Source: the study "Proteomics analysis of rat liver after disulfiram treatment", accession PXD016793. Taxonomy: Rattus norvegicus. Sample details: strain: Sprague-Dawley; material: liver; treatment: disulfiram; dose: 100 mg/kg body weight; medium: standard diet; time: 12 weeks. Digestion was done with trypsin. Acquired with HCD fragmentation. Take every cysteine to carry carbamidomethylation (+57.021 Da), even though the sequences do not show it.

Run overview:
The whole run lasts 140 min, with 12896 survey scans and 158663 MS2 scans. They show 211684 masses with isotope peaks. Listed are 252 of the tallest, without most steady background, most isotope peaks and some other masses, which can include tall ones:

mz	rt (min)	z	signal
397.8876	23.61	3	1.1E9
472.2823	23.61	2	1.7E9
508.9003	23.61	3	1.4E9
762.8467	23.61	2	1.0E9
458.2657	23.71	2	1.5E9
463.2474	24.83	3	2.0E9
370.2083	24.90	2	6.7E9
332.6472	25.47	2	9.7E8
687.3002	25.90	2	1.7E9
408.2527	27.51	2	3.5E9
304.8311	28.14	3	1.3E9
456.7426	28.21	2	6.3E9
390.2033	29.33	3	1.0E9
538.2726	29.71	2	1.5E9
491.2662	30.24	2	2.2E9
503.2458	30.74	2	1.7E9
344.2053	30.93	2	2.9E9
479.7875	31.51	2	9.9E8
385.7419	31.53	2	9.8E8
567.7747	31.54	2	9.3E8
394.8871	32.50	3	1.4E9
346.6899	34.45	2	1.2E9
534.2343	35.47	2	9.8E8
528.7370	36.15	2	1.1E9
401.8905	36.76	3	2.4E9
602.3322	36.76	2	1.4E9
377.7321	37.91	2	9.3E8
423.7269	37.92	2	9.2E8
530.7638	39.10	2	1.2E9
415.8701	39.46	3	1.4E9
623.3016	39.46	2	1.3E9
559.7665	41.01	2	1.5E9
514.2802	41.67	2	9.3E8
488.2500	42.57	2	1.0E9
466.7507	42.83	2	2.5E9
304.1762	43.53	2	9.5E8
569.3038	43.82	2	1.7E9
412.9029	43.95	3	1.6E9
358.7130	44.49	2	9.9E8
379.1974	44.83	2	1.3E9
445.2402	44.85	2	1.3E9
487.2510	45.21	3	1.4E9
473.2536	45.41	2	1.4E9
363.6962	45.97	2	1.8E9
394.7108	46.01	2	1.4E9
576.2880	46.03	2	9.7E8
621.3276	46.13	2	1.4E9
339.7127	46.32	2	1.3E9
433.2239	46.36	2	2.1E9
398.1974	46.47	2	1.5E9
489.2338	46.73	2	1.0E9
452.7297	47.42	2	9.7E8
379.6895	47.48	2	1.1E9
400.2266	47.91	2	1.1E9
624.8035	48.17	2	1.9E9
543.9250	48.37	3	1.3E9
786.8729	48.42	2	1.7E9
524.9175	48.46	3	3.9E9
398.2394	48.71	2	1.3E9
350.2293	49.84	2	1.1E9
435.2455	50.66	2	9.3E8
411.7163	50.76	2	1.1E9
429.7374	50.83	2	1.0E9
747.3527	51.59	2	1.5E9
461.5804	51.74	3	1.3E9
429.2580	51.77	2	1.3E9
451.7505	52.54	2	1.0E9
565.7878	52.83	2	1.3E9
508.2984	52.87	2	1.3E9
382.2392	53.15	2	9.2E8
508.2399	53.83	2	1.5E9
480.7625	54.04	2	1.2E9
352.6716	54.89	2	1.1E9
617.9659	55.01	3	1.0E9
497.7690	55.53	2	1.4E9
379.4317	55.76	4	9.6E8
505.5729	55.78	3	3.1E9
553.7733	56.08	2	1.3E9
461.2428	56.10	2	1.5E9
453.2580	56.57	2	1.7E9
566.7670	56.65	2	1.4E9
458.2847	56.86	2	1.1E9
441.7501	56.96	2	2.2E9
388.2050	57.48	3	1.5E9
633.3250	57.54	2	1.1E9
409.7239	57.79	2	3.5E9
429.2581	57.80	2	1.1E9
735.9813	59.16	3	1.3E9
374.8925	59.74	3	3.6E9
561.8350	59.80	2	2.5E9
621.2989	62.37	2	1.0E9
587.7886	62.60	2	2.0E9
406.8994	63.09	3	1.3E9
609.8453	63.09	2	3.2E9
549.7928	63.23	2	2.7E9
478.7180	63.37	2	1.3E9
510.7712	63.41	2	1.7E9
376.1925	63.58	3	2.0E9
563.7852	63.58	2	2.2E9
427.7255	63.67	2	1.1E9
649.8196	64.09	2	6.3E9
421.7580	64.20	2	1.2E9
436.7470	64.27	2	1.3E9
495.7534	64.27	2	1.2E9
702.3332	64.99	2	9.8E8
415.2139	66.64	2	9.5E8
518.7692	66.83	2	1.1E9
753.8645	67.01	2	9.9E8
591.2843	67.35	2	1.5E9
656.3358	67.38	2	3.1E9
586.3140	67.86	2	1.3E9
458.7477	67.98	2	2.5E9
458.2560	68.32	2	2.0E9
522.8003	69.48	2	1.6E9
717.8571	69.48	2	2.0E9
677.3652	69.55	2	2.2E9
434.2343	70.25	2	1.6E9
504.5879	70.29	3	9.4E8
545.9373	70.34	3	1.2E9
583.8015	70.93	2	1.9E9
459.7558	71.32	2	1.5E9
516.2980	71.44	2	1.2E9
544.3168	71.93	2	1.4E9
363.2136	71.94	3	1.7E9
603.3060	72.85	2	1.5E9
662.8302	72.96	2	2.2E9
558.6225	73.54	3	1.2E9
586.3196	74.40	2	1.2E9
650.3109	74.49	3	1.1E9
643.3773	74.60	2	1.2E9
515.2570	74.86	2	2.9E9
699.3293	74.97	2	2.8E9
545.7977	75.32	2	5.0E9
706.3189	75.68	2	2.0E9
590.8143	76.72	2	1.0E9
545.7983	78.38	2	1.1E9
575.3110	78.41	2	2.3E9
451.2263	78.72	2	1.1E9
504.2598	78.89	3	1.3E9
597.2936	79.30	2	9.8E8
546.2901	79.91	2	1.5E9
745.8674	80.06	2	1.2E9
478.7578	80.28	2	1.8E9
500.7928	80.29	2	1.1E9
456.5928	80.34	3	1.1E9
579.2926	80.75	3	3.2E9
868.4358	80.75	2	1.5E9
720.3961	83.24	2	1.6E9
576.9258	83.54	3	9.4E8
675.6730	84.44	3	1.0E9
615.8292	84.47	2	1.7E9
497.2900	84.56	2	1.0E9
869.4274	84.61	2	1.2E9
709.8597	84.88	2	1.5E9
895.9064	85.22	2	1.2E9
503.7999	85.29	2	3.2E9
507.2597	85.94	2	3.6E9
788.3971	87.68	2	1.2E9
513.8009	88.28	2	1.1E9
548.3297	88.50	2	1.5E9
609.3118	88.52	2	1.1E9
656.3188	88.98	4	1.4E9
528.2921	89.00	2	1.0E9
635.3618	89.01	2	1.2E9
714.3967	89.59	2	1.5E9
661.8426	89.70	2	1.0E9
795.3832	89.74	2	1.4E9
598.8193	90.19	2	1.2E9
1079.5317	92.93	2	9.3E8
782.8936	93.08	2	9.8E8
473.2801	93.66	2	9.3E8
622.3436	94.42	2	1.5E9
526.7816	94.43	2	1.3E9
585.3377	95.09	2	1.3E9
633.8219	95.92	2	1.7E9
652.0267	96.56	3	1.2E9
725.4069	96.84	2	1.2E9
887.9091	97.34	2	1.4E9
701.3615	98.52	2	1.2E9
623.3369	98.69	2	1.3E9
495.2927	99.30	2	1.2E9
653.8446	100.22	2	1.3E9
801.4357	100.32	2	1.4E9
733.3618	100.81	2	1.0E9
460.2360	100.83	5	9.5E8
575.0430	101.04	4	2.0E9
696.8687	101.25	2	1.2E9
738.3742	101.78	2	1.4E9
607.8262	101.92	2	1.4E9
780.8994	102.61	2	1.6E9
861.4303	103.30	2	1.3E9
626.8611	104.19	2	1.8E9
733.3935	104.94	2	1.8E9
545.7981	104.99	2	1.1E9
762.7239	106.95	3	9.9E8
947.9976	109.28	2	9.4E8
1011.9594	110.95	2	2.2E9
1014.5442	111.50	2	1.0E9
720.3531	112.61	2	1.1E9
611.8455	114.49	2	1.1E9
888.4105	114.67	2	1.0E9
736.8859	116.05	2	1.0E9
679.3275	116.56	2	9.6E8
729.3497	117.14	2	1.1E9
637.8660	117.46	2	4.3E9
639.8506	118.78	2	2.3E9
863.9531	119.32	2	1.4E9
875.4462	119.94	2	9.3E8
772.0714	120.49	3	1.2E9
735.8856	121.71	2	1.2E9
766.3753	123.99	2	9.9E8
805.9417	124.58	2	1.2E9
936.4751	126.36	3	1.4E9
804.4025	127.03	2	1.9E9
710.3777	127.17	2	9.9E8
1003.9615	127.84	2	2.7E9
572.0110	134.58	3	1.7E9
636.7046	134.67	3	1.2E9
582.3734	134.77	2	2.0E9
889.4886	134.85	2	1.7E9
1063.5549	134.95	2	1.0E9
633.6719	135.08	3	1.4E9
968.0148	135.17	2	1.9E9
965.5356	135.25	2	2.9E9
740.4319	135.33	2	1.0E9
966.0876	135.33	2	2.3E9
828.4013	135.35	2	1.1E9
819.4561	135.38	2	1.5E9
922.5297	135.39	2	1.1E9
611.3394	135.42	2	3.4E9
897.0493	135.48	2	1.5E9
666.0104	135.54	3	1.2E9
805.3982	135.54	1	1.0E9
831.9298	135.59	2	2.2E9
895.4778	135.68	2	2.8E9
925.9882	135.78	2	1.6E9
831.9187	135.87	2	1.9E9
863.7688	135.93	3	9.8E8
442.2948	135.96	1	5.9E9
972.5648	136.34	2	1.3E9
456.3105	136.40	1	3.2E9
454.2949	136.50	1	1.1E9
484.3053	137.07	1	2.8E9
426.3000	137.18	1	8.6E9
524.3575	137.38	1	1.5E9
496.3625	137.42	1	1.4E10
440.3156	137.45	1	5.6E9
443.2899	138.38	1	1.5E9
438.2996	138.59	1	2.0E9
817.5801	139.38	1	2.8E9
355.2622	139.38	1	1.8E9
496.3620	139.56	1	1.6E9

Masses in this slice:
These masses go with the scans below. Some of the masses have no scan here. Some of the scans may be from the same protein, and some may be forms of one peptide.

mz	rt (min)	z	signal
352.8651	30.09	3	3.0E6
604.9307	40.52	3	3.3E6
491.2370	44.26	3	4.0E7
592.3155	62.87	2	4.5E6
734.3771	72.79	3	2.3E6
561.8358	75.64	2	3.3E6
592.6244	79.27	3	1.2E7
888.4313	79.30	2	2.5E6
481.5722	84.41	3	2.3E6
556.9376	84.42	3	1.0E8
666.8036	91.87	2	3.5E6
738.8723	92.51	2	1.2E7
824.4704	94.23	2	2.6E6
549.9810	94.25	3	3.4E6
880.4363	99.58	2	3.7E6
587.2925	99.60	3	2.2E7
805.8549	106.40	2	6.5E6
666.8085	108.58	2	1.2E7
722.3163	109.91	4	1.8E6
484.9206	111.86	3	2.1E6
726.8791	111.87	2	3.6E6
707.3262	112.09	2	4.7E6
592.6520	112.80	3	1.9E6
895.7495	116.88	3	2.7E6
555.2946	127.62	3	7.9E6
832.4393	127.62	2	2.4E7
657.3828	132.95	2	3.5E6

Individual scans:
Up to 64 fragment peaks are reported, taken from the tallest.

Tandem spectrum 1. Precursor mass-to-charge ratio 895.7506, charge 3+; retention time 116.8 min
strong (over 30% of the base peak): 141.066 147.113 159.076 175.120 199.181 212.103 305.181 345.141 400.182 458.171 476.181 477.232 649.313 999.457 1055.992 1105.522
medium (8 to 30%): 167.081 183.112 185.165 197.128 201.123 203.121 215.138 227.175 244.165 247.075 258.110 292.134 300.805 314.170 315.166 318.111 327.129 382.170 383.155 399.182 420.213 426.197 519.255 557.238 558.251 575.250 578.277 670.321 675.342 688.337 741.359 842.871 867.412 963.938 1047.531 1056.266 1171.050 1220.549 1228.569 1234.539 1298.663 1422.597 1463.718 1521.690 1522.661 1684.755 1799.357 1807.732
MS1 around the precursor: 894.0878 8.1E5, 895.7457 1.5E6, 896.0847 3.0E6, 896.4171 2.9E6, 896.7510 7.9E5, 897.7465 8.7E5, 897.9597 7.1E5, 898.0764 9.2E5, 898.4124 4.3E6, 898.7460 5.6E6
Peak assignments: {"y1": 147.113, "y3": 305.181, "y4": 420.213, "y5": 477.232, "y6": 578.277, "y7": 649.313, "y12": 1220.549, "y14": 1422.597, "y15": 1521.690, "y16": 1684.755, "y16²⁺": 842.871, "y18²⁺": 963.938, "y19²⁺": 999.457, "y20²⁺": 1055.992, "y21²⁺": 1105.522, "y22²⁺": 1171.050, "y23²⁺": 1228.569, "b2": 159.076, "b4": 345.141, "b5": 476.181, "b6": 575.250, "b7": 688.337, "b2-H2O": 141.066, "b3-H2O": 212.103, "b4-H2O": 327.129, "b5-H2O": 458.171, "b6-H2O": 557.238, "b7-H2O": 670.321, "b8-H2O": 741.359, "b16-NH3²⁺": 867.412, "int(DM)": 247.075, "int(LAE)": 314.170, "int(ADM)": 318.111}
Interpretation: GTADMVLAELYVSDREGNDATGDGTK
Confidence: near certain, 99%
Protein: Asparagine--tRNA ligase, cytoplasmic (Nars1, F1LPV0)

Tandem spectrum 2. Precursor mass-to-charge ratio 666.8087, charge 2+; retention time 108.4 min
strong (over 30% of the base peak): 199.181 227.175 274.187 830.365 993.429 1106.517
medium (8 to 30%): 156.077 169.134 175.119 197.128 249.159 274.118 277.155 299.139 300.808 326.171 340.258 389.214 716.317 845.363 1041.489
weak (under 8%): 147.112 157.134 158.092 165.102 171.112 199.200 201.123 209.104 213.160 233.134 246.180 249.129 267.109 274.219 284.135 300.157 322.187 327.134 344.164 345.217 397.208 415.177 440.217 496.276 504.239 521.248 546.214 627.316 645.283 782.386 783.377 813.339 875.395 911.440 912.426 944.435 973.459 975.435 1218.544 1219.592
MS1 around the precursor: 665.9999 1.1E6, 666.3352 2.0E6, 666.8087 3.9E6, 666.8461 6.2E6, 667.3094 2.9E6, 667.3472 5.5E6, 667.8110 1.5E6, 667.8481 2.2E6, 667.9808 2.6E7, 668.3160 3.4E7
Peak assignments: {"y1": 156.077, "y2": 284.135, "y3": 415.177, "y4": 546.214, "y5": 645.283, "y6": 716.317, "y7": 845.363, "y8": 944.435, "y9": 1041.489, "y9²⁺": 521.248, "y2-NH3": 267.109, "b3-H2O": 274.118}
Interpretation: GSFPVEAVMMQH
Confidence: very likely, 90%
Protein: Pyruvate kinase PKLR (Pklr, P12928)

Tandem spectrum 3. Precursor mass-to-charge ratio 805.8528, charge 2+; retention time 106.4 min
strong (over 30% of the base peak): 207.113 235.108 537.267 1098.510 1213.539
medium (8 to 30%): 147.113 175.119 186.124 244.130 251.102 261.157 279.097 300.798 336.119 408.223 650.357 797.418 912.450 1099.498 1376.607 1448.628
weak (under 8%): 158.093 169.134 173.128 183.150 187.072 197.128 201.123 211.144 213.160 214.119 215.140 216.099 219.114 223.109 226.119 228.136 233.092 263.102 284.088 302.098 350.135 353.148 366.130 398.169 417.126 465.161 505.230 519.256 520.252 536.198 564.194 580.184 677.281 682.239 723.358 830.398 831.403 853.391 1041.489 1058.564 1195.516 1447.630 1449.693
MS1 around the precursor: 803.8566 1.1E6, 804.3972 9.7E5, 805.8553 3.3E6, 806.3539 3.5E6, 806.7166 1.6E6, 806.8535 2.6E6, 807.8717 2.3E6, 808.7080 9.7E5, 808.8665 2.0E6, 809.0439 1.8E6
Peak assignments: {"y1": 147.113, "y2": 261.157, "y3": 408.223, "y4": 537.267, "y5": 650.357, "y6": 797.418, "y7": 912.450, "y8": 1041.489, "y9": 1098.510, "y10": 1213.539, "y11": 1376.607, "y12": 1447.630, "b2": 235.108, "b3": 398.169, "y2-NH3": 244.130, "y4-H2O": 519.256, "y10-H2O": 1195.516, "a2": 207.113, "int(GE)": 187.072, "int(YD-CO)": 251.102, "int(DF)": 263.102, "int(YD)": 279.097, "int(DGE-H2O)": 284.088, "int(DGE)": 302.098, "int(YDG)": 336.119, "int(AYD)": 350.135, "int(DGED)": 417.126, "int(YDGE)": 465.161, "int(EDFI)": 505.230, "y12 M+1": 1448.628}
Interpretation: YAYDGEDFIEFNK
Confidence: near certain, 99%
Protein: Zinc-alpha-2-glycoprotein (Azgp1, Q63678)

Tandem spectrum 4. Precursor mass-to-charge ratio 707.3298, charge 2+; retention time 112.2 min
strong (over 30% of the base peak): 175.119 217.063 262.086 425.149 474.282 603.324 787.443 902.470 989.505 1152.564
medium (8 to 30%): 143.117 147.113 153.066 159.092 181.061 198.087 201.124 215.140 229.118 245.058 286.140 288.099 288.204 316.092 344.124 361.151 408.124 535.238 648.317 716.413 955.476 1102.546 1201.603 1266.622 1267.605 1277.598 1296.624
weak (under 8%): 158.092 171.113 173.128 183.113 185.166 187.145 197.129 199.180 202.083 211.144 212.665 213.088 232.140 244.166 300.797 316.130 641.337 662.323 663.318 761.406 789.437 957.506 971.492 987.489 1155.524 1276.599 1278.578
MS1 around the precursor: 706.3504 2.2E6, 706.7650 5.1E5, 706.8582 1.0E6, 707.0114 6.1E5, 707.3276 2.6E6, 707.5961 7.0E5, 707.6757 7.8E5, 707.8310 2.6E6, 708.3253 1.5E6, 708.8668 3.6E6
Peak assignments: {"y1": 175.119, "y2": 288.204, "y3": 474.282, "y4": 603.324, "y5": 716.413, "y6": 787.443, "y7": 902.470, "y8": 989.505, "y9": 1152.564, "y10": 1266.622, "b2": 262.086, "b3": 425.149, "y1-NH3": 158.092, "y8-H2O": 971.492, "b2-CH4SO": 198.087, "b2-NH3": 245.058, "b3-CH4SO": 361.151, "b3-NH3": 408.124, "int(EW)": 316.130, "imm W": 159.092}
Interpretation: M(ox)NYSDAIEWLR
Confidence: near certain, 99%
Protein: Asparagine--tRNA ligase, cytoplasmic (Nars1, F1LPV0)

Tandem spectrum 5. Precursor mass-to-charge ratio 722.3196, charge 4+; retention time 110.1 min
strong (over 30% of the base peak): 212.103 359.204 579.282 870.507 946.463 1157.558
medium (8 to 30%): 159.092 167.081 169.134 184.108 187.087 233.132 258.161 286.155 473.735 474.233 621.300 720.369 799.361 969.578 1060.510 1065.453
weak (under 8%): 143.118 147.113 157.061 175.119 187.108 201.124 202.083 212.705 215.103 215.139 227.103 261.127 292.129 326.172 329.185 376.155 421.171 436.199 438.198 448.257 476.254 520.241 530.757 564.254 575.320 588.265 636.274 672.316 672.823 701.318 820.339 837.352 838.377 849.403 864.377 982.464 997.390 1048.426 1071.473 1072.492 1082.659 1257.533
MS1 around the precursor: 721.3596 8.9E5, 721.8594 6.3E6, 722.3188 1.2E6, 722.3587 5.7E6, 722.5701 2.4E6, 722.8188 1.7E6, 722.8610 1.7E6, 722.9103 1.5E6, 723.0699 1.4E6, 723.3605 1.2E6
Peak assignments: {"y1": 175.119, "y3": 436.199, "y4": 564.254, "y5": 701.318, "y6": 864.377, "y8": 1065.453, "y12²⁺": 820.339, "b2": 261.127, "b3": 376.155, "y8-NH3": 1048.426, "a2": 233.132, "imm W": 159.092}
Interpretation: M(ox)IDVDALTDKECDWLNSYHQTCR
Confidence: very likely, 90%
Protein: Xaa-Pro aminopeptidase 1 (Xpnpep1, O54975)
Probable co-eluting peptide: VWPNPEVFDPSR, 2+, precursor 721.86. Ions: b2 286.155, y3 359.204, y4 474.233, y5 621.300, y6 720.369, y8 946.463, y9 1060.510, y10 1157.558

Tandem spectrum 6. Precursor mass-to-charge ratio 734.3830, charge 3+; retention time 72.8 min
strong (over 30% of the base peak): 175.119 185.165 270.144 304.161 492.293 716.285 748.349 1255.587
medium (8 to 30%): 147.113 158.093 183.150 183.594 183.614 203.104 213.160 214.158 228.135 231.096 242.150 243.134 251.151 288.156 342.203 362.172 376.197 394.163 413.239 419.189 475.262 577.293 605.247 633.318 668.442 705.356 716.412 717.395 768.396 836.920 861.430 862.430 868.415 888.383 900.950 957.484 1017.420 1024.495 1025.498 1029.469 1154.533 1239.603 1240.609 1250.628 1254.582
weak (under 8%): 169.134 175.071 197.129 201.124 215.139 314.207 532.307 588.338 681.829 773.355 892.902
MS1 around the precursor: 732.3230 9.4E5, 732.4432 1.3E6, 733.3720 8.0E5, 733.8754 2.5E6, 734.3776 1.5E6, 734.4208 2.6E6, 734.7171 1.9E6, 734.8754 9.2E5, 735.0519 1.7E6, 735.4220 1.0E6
Peak assignments: {"y1": 175.119, "y5": 577.293, "y6": 705.356, "y7": 868.415, "y11": 1250.628, "y13²⁺": 768.396, "y14²⁺": 836.920, "y15²⁺": 900.950, "y16²⁺": 957.484, "b2": 175.071, "b3": 288.156, "y1-NH3": 158.093, "b3-H2O": 270.144, "int(SIL)": 314.207, "int(ILQH)": 492.293}
Interpretation: SSILQHERPVSVYQSSIDR
Confidence: near certain, 99%
Protein: Sorbin and SH3 domain-containing protein 2 (Sorbs2, O35413)

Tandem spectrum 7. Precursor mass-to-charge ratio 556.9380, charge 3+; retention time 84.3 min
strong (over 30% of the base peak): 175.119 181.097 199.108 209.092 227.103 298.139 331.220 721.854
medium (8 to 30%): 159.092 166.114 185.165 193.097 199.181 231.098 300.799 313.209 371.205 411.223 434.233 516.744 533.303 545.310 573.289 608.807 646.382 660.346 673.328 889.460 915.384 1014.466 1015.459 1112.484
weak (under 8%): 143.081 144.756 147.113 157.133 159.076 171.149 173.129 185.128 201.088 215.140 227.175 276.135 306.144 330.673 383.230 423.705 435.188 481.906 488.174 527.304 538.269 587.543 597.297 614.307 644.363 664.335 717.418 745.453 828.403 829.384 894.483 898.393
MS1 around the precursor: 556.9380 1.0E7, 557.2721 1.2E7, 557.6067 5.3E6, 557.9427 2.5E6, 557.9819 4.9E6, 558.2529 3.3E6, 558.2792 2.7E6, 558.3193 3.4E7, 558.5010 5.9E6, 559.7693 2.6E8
Peak assignments: {"y1": 175.119, "y2": 331.220, "y2²⁺": 166.114, "y4": 545.310, "y5": 660.346, "y5²⁺": 330.673, "y7²⁺": 423.705, "y8²⁺": 516.744, "y9²⁺": 573.289, "y10²⁺": 608.807, "y11²⁺": 673.328, "y12²⁺": 721.854, "b2": 227.103, "y2-H2O": 313.209, "y4-H2O": 527.304, "y7-H2O": 828.403, "y7-NH3": 829.384, "y8-H2O": 1014.466, "y8-NH3": 1015.459, "b2-H2O": 209.092, "b3-H2O": 306.144, "b4-H2O": 435.188, "a2": 199.108, "int(AI-CO)": 157.133, "int(AI)": 185.128, "int(EA)": 201.088, "int(PEA)": 298.139, "int(AIW)": 371.205, "int(PEAI)": 411.223, "int(WADD)": 488.174, "imm W": 159.092}
Interpretation: EPPEAIWADDVDRR
Confidence: near certain, 99%
Protein: Pyruvate kinase PKLR (Pklr, P12928)

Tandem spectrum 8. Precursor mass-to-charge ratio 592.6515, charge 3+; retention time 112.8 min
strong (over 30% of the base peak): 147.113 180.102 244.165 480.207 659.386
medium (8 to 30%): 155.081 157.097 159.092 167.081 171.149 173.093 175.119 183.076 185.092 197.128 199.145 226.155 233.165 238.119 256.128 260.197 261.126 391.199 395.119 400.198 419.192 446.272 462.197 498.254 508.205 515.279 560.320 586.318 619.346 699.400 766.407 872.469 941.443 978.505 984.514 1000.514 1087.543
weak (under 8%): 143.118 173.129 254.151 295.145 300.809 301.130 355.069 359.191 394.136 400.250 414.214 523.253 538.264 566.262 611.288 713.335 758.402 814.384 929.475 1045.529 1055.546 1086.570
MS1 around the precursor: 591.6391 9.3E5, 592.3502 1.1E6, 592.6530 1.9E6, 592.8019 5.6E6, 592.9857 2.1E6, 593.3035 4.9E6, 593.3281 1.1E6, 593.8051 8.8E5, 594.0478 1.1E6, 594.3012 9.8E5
Peak assignments: {"y1": 147.113, "y4": 400.250, "y6": 586.318, "y7": 699.400, "y14²⁺": 758.402, "b2": 261.126, "b2-CH4SO": 197.128}
Interpretation: IM(ox)LFIDGDRIDAPGVK
Confidence: very likely, 90%
Protein: Xaa-Pro aminopeptidase 1 (Xpnpep1, O54975)

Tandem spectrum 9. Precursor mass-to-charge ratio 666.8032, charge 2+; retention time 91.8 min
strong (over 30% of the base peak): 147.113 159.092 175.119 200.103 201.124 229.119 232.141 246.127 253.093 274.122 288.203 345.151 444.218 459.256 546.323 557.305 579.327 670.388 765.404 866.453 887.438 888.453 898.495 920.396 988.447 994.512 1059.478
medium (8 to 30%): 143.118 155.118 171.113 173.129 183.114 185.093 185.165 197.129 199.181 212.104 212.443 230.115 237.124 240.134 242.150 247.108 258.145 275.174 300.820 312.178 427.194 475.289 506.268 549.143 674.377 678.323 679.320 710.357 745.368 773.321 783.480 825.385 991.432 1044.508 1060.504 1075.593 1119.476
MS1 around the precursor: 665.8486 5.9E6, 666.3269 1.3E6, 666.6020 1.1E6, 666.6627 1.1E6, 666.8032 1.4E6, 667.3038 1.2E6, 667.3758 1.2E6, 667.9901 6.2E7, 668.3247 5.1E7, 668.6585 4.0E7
Peak assignments: {"y1": 175.119, "y5": 710.357, "y6": 825.385, "y7": 988.447, "y8": 1059.478, "b2": 274.122, "a2": 246.127}
Interpretation: CLAYDFYPQR
Confidence: near certain, 98%
Protein: Zinc-alpha-2-glycoprotein (Azgp1, Q63678)

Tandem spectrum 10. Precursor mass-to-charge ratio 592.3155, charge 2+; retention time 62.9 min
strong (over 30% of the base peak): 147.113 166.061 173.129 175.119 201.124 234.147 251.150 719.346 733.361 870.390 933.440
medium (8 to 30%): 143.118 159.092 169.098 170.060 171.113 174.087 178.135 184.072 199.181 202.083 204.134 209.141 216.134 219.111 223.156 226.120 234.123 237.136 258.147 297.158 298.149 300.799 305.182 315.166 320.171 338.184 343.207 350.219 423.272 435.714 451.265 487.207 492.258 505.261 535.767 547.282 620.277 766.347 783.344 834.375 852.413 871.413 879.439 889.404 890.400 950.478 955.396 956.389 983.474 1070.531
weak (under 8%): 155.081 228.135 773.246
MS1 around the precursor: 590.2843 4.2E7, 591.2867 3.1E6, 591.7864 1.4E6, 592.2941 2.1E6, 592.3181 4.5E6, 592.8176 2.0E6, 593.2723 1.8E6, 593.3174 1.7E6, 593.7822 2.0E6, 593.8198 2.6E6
Peak assignments: {"y1": 147.113, "y2": 234.147, "y3": 305.182, "y5": 547.282, "y6": 733.361, "y7²⁺": 435.714, "y8²⁺": 492.258, "y9": 1070.531, "y9²⁺": 535.767, "b2": 201.124, "b4": 451.265, "b7": 879.439, "b8": 950.478, "y2-H2O": 216.134, "y7-H2O": 852.413, "b8-NH3": 933.440, "a2": 173.129, "a4": 423.272, "int(SLH-H2O)": 320.171, "int(SLH)": 338.184, "imm W": 159.092}
Interpretation: ISLHWNQASK
Confidence: near certain, 99%
Protein: Zinc-alpha-2-glycoprotein (Azgp1, Q63678)

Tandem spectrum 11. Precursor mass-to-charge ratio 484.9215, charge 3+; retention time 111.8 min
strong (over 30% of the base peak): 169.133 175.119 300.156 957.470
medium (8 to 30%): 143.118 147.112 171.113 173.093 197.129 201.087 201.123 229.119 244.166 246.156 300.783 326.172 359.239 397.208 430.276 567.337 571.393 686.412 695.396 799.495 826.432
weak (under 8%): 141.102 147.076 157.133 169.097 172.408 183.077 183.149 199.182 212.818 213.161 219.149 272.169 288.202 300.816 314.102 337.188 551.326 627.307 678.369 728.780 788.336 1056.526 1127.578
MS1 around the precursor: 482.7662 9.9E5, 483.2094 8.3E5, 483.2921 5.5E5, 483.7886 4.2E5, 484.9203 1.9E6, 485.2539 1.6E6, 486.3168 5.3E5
Peak assignments: {"y1": 175.119, "y2": 246.156, "y3": 359.239, "y4": 430.276, "y5": 567.337, "y6": 695.396, "y7": 826.432, "y8": 957.470, "y9": 1056.526, "y10": 1127.578, "b2": 197.129, "b3": 326.172, "b4": 397.208, "b6": 627.307, "y6-NH3": 678.369, "a2": 169.133, "int(AV-CO)": 143.118, "int(AV)": 171.113, "int(EA-CO)": 173.093, "int(EA-H2O)": 183.077, "int(EA)": 201.087, "int(VE-CO)": 201.123, "int(VE)": 229.119, "int(VEA)": 300.156}
Interpretation: PVEAVMMQHAIAR
Confidence: near certain, 99%
Protein: Pyruvate kinase PKLR (Pklr, P12928)

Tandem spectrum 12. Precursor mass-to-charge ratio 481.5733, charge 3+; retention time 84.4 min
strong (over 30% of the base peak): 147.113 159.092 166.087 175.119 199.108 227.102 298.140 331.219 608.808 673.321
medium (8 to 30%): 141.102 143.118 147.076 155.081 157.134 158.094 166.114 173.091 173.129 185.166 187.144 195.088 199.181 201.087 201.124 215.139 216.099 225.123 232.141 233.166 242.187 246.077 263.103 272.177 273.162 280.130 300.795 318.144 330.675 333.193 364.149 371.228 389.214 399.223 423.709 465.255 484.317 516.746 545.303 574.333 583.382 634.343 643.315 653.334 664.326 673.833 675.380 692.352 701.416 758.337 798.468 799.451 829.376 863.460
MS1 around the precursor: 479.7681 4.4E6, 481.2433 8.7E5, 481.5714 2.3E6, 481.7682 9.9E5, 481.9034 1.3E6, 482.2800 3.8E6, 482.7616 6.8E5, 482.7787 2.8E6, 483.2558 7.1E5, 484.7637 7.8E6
Relative to scan 7, this peptide measures about 226.09 Da lighter. The two peak together, so the shorter may have broken off the longer in the ion source. Shared peaks include scan 7's y1, y2, y2²⁺, y5²⁺, y7²⁺, y8²⁺ and y10²⁺.
Peak assignments: {"y1": 175.119, "y2": 331.219, "y2²⁺": 166.114, "y4²⁺": 273.162, "y5²⁺": 330.675, "y7²⁺": 423.709, "y8²⁺": 516.746, "y10²⁺": 608.808, "b2": 227.102, "b3": 298.140, "y1-NH3": 158.094, "y5-NH3": 643.315, "y6-NH3": 758.337, "y7-NH3": 829.376, "y11-H2O²⁺": 664.326, "b3-H2O": 280.130, "a2": 199.108, "int(EA-CO)": 173.091, "int(EA)": 201.087, "imm W": 159.092}
Interpretation: PEAIWADDVDRR
Confidence: near certain, 99%
Protein: Pyruvate kinase PKLR (Pklr, P12928)

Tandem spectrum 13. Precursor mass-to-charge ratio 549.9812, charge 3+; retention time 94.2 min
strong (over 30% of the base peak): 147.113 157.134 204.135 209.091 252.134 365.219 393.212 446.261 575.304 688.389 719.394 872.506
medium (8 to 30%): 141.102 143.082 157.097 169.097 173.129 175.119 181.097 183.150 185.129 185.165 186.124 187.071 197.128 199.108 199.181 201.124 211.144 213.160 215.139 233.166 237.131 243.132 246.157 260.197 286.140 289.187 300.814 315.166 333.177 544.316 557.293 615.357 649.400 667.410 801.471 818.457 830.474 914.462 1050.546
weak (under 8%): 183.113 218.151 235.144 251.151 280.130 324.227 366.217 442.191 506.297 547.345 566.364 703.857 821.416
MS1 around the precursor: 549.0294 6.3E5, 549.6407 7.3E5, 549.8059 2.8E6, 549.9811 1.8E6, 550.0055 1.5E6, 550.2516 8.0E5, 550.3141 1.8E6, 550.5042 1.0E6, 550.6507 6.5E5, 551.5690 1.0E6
Peak assignments: {"y1": 147.113, "y2": 260.197, "y5": 547.345, "y7": 719.394, "y8": 818.457, "b5": 566.364, "b6": 667.410, "b7": 830.474, "b6-H2O": 649.400, "precursor-NH3³⁺": 544.316}
Interpretation: NKPLITYVGDSTVLK
Confidence: very likely, 90%
Protein: Embigin (Emb, O88775)
Probable co-eluting peptide: EPALLELEGK, 2+, precursor 549.81. Ions: y2 204.135, y3 333.177, y4 446.261, y5 575.304, y6 688.389, y7 801.471, y8 872.506

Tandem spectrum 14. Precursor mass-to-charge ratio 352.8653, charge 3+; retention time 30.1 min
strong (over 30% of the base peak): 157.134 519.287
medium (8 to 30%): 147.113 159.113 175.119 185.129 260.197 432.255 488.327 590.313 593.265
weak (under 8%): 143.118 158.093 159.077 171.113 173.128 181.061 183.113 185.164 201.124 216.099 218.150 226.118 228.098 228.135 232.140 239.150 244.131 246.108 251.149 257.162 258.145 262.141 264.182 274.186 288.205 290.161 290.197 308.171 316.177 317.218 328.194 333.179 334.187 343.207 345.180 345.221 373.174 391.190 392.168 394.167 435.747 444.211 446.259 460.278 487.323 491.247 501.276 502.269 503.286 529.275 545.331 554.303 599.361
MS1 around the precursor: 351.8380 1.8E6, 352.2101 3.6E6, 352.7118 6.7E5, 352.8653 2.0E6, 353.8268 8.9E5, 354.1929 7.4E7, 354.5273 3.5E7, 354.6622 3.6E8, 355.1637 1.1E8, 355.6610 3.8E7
Peak assignments: {"y1": 147.113, "y2": 262.141, "y4": 503.286, "y7²⁺": 435.747, "b3": 343.207, "b5": 554.303, "y2-H2O": 244.131, "y3-NH3": 373.174, "a2": 159.113}
Interpretation: SVRPNLQDK
Confidence: very likely, 90%
Protein: Sorbin and SH3 domain-containing protein 2 (Sorbs2, O35413)

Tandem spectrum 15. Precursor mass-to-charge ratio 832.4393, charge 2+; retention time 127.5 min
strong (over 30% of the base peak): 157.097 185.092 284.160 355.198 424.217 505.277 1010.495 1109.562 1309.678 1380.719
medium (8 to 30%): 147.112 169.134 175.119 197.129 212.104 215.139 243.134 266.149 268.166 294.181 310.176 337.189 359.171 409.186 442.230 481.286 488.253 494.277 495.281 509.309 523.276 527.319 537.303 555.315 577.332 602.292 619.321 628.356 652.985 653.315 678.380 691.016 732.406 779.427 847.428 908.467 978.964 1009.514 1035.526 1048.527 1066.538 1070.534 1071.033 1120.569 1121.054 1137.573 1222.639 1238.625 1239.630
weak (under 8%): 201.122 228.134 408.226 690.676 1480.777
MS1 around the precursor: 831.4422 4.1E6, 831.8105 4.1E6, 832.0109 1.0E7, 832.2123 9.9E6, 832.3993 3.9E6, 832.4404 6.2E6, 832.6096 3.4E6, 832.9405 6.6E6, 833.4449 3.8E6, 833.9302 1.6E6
Peak assignments: {"y1": 147.112, "y2": 294.181, "y3": 408.226, "y4": 505.277, "y5": 619.321, "y6": 732.406, "y7": 847.428, "y7²⁺": 424.217, "y8": 1010.495, "y9": 1109.562, "y10": 1222.639, "y11": 1309.678, "y12": 1380.719, "b2": 185.092, "b3": 284.160, "b4": 355.198, "b5": 442.230, "b6": 555.315, "y4-NH3": 488.253, "y5-NH3": 602.292, "b3-H2O": 266.149, "b4-H2O": 337.189, "b6-H2O": 537.303, "b12-NH3": 1239.630, "a2": 157.097, "a6": 527.319, "int(PV-CO)": 169.134, "int(PV)": 197.129, "int(SI)": 201.122, "int(NP)": 212.104, "int(LN)": 228.134, "int(PVA)": 268.166, "int(PNF)": 359.171}
Interpretation: SPVASIVYDLNPNFK
Confidence: near certain, 99%
Protein: Asparagine--tRNA ligase, cytoplasmic (Nars1, F1LPV0)

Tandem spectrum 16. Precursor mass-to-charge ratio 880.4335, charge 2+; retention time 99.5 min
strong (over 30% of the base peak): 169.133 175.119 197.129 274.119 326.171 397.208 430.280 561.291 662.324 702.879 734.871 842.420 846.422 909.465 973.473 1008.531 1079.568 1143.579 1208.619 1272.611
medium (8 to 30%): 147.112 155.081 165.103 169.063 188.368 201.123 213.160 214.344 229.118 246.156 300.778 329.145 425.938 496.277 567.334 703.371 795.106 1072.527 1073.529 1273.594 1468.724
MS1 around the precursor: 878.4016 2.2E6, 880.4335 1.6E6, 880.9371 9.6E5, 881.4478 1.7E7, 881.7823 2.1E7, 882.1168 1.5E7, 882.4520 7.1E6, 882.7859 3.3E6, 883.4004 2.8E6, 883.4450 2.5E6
Relative to scan 11, this peptide measures about 307.11 Da heavier. Shared peaks include that scan's y1, y2, y4 and y5.
Peak assignments: {"y1": 175.119, "y2": 246.156, "y4": 430.280, "y5": 567.334, "y7": 842.420, "y8": 973.473, "y9": 1072.527, "y10": 1143.579, "y11": 1272.611, "y13": 1468.724, "y13²⁺": 734.871, "y8-CH4SO": 909.465, "y9-CH4SO": 1008.531, "y10-CH4SO": 1079.568, "y11-CH4SO": 1208.619, "b3-H2O": 274.119, "int(PVE)": 326.171, "int(PVEA)": 397.208, "int(PVEAV)": 496.277, "y9 M+1": 1073.529}
Interpretation: GSFPVEAVMM(ox)QHAIAR
Confidence: very likely, 95%
Also possible: GSFPVEAVM(ox)MQHAIAR [long shot, 5%]
The fragments leave the site open.
Protein: Pyruvate kinase PKLR (Pklr, P12928)

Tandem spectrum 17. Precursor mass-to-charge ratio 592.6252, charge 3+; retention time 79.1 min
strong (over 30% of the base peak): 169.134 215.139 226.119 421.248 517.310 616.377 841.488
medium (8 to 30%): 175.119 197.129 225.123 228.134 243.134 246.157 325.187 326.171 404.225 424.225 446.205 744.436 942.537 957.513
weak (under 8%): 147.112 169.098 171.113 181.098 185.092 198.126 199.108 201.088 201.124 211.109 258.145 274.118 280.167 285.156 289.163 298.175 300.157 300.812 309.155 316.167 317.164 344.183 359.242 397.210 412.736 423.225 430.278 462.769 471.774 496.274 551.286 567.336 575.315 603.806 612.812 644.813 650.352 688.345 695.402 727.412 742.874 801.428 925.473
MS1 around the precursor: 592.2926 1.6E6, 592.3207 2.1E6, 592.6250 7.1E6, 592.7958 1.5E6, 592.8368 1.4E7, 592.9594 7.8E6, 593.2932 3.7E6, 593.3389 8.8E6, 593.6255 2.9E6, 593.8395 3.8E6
Against scan 16, the neutral mass is about 16.00 Da heavier. Shared peaks include scan 16's y1, y2, y4 and y5. Shifted by that mass, divided by the ion's charge: scan 16's y13²⁺ to 742.874.
Peak assignments: {"y1": 175.119, "y2": 246.157, "y3": 359.242, "y4": 430.278, "y5": 567.336, "y6": 695.402, "y11²⁺": 644.813, "y13²⁺": 742.874, "y8-CH4SO": 925.473, "y11-CH4SO²⁺": 612.812, "b3-H2O": 274.118}
Interpretation: GSFPVEAVM(ox)M(ox)QHAIAR
Confidence: very likely, 90%
Protein: Pyruvate kinase PKLR (Pklr, P12928)
Probable co-eluting peptide: ELTPQVISAAR, 2+, precursor 592.84. Ions: b2 243.134, b3 344.183, y4 404.225, y5 517.310, y6 616.377, y7 744.436, y8 841.488, y9 942.537

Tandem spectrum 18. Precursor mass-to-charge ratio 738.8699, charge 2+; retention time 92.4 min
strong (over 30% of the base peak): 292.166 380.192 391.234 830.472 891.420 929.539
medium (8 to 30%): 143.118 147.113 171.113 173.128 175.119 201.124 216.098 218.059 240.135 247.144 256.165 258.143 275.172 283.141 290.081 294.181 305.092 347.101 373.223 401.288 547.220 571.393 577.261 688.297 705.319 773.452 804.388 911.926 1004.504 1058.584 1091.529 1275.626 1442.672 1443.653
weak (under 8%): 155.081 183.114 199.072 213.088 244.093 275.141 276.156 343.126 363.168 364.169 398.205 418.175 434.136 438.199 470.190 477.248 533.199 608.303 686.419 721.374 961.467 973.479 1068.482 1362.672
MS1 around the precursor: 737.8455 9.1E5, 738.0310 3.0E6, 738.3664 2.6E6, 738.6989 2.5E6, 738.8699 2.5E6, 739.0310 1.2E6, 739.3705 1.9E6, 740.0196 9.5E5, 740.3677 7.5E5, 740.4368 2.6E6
Peak assignments: {"y1": 147.113, "y2": 276.156, "y4": 577.261, "y5": 705.319, "y6": 804.388, "y7": 891.420, "y8": 1004.504, "y9": 1091.529, "b2": 171.113, "b3": 258.143, "y5-NH3": 688.297, "b3-H2O": 240.135, "a2": 143.118}
Interpretation: GLSQSLSVQWDEK
Confidence: near certain, 99%
Protein: Zinc-alpha-2-glycoprotein (Azgp1, Q63678)

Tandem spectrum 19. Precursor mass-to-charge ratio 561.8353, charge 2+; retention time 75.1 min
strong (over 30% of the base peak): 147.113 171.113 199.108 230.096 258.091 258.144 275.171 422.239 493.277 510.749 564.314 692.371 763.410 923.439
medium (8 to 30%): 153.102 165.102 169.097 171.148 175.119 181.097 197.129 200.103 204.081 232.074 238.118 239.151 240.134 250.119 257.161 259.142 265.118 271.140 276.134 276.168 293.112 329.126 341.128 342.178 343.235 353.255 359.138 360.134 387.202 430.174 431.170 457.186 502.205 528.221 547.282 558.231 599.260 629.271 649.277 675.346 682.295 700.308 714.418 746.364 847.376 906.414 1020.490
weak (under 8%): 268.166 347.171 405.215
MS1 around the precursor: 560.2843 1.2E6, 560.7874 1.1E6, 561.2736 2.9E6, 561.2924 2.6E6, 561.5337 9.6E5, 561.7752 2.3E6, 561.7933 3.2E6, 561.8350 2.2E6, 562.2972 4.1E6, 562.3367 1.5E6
Peak assignments: none made
Interpretation: no peptide assigned

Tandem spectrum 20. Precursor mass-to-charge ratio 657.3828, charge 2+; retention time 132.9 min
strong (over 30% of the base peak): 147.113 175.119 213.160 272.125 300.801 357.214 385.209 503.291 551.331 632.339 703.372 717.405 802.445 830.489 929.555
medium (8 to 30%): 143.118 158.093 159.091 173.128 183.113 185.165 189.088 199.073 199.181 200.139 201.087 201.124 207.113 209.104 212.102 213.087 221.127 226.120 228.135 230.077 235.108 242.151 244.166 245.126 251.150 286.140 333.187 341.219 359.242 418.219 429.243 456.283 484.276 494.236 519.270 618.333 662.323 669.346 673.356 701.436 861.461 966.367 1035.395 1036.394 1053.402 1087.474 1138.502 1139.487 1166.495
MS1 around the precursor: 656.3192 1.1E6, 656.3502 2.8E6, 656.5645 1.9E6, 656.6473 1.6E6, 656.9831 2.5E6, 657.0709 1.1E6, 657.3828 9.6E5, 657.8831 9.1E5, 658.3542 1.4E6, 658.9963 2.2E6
Peak assignments: {"y1": 175.119, "y3": 418.219, "y4": 519.270, "y5": 618.333, "y6": 717.405, "y7": 830.489, "y8": 929.555, "b3": 272.125, "b4": 385.209, "b5": 484.276, "y1-NH3": 158.093, "y8-H2O²⁺": 456.283, "a4": 357.214, "int(GDL)": 286.140, "imm W": 159.091}
Interpretation: VGDLVIVVTGWR
Confidence: near certain, 99%
Protein: Pyruvate kinase PKLR (Pklr, P12928)

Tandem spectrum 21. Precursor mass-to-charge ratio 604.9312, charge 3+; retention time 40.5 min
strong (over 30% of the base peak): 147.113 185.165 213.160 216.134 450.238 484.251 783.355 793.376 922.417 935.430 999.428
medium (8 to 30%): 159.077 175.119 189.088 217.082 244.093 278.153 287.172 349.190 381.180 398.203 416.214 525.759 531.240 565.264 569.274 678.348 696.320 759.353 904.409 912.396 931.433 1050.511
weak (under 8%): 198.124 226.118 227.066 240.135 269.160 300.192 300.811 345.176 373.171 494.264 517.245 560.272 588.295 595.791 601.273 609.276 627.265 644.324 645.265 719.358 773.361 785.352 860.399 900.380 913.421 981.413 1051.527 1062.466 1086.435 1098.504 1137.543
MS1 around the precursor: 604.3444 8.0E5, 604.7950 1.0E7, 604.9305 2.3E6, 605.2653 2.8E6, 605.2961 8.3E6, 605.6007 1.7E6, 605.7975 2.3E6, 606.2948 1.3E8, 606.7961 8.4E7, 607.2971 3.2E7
Peak assignments: {"y1": 175.119, "y4": 484.251, "y6": 785.352, "y7": 900.380, "b2": 244.093, "b2-NH3": 227.066}
Interpretation: DQSSTEKHDWDPPDR
Confidence: very likely, 90%
Protein: Sorbin and SH3 domain-containing protein 2 (Sorbs2, O35413)

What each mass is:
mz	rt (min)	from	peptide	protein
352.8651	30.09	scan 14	SVRPNLQDK	Sorbs2
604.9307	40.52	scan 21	DQSSTEKHDWDPPDR	Sorbs2
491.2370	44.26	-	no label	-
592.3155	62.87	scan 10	ISLHWNQASK	Azgp1
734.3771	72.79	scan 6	SSILQHERPVSVYQSSIDR	Sorbs2
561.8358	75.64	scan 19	no label	-
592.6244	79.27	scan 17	GSFPVEAVM(ox)M(ox)QHAIAR	Pklr
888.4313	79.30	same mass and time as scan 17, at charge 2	GSFPVEAVM(ox)M(ox)QHAIAR	Pklr
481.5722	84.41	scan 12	PEAIWADDVDRR	Pklr
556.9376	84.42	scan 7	EPPEAIWADDVDRR	Pklr
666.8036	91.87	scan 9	CLAYDFYPQR	Azgp1
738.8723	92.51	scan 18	GLSQSLSVQWDEK	Azgp1
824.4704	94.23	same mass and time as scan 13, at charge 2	NKPLITYVGDSTVLK	Emb
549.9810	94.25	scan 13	NKPLITYVGDSTVLK	Emb
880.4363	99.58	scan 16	GSFPVEAVMM(ox)QHAIAR (site uncertain)	Pklr
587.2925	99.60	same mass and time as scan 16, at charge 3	GSFPVEAVMM(ox)QHAIAR (site uncertain)	Pklr
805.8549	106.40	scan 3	YAYDGEDFIEFNK	Azgp1
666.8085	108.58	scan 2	GSFPVEAVMMQH	Pklr
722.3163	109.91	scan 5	M(ox)IDVDALTDKECDWLNSYHQTCR	Xpnpep1
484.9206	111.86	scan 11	PVEAVMMQHAIAR	Pklr
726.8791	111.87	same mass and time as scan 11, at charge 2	PVEAVMMQHAIAR	Pklr
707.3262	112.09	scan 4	M(ox)NYSDAIEWLR	Nars1
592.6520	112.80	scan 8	IM(ox)LFIDGDRIDAPGVK	Xpnpep1
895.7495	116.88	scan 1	GTADMVLAELYVSDREGNDATGDGTK	Nars1
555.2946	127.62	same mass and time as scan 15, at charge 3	SPVASIVYDLNPNFK	Nars1
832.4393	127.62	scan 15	SPVASIVYDLNPNFK	Nars1
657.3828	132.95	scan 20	VGDLVIVVTGWR	Pklr

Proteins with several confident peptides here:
- Scans 1, 4 and 15: 3 peptides of Asparagine--tRNA ligase, cytoplasmic (Nars1, F1LPV0). These scans cover residues 8-33, 379-393 and 402-412 of its 559 residues.
- Scans 2, 7, 11, 12, 16, 17 and 20: 6 peptides of Pyruvate kinase PKLR (Pklr, P12928). These scans cover residues 411-426, 519-532 and 548-559 of its 574 residues.
- Scans 3, 9, 10 and 18: 4 peptides of Zinc-alpha-2-glycoprotein (Azgp1, Q63678). These scans cover residues 132-144, 220-239 and 281-293 of its 296 residues.
- Scans 5 and 8: 2 peptides of Xaa-Pro aminopeptidase 1 (Xpnpep1, O54975). These scans cover residues 233-248 and 571-593 of its 623 residues.
- Scans 6, 14 and 21: 3 peptides of Sorbin and SH3 domain-containing protein 2 (Sorbs2, O35413). These scans cover residues 72-80, 279-293 and 315-333 of its 1196 residues.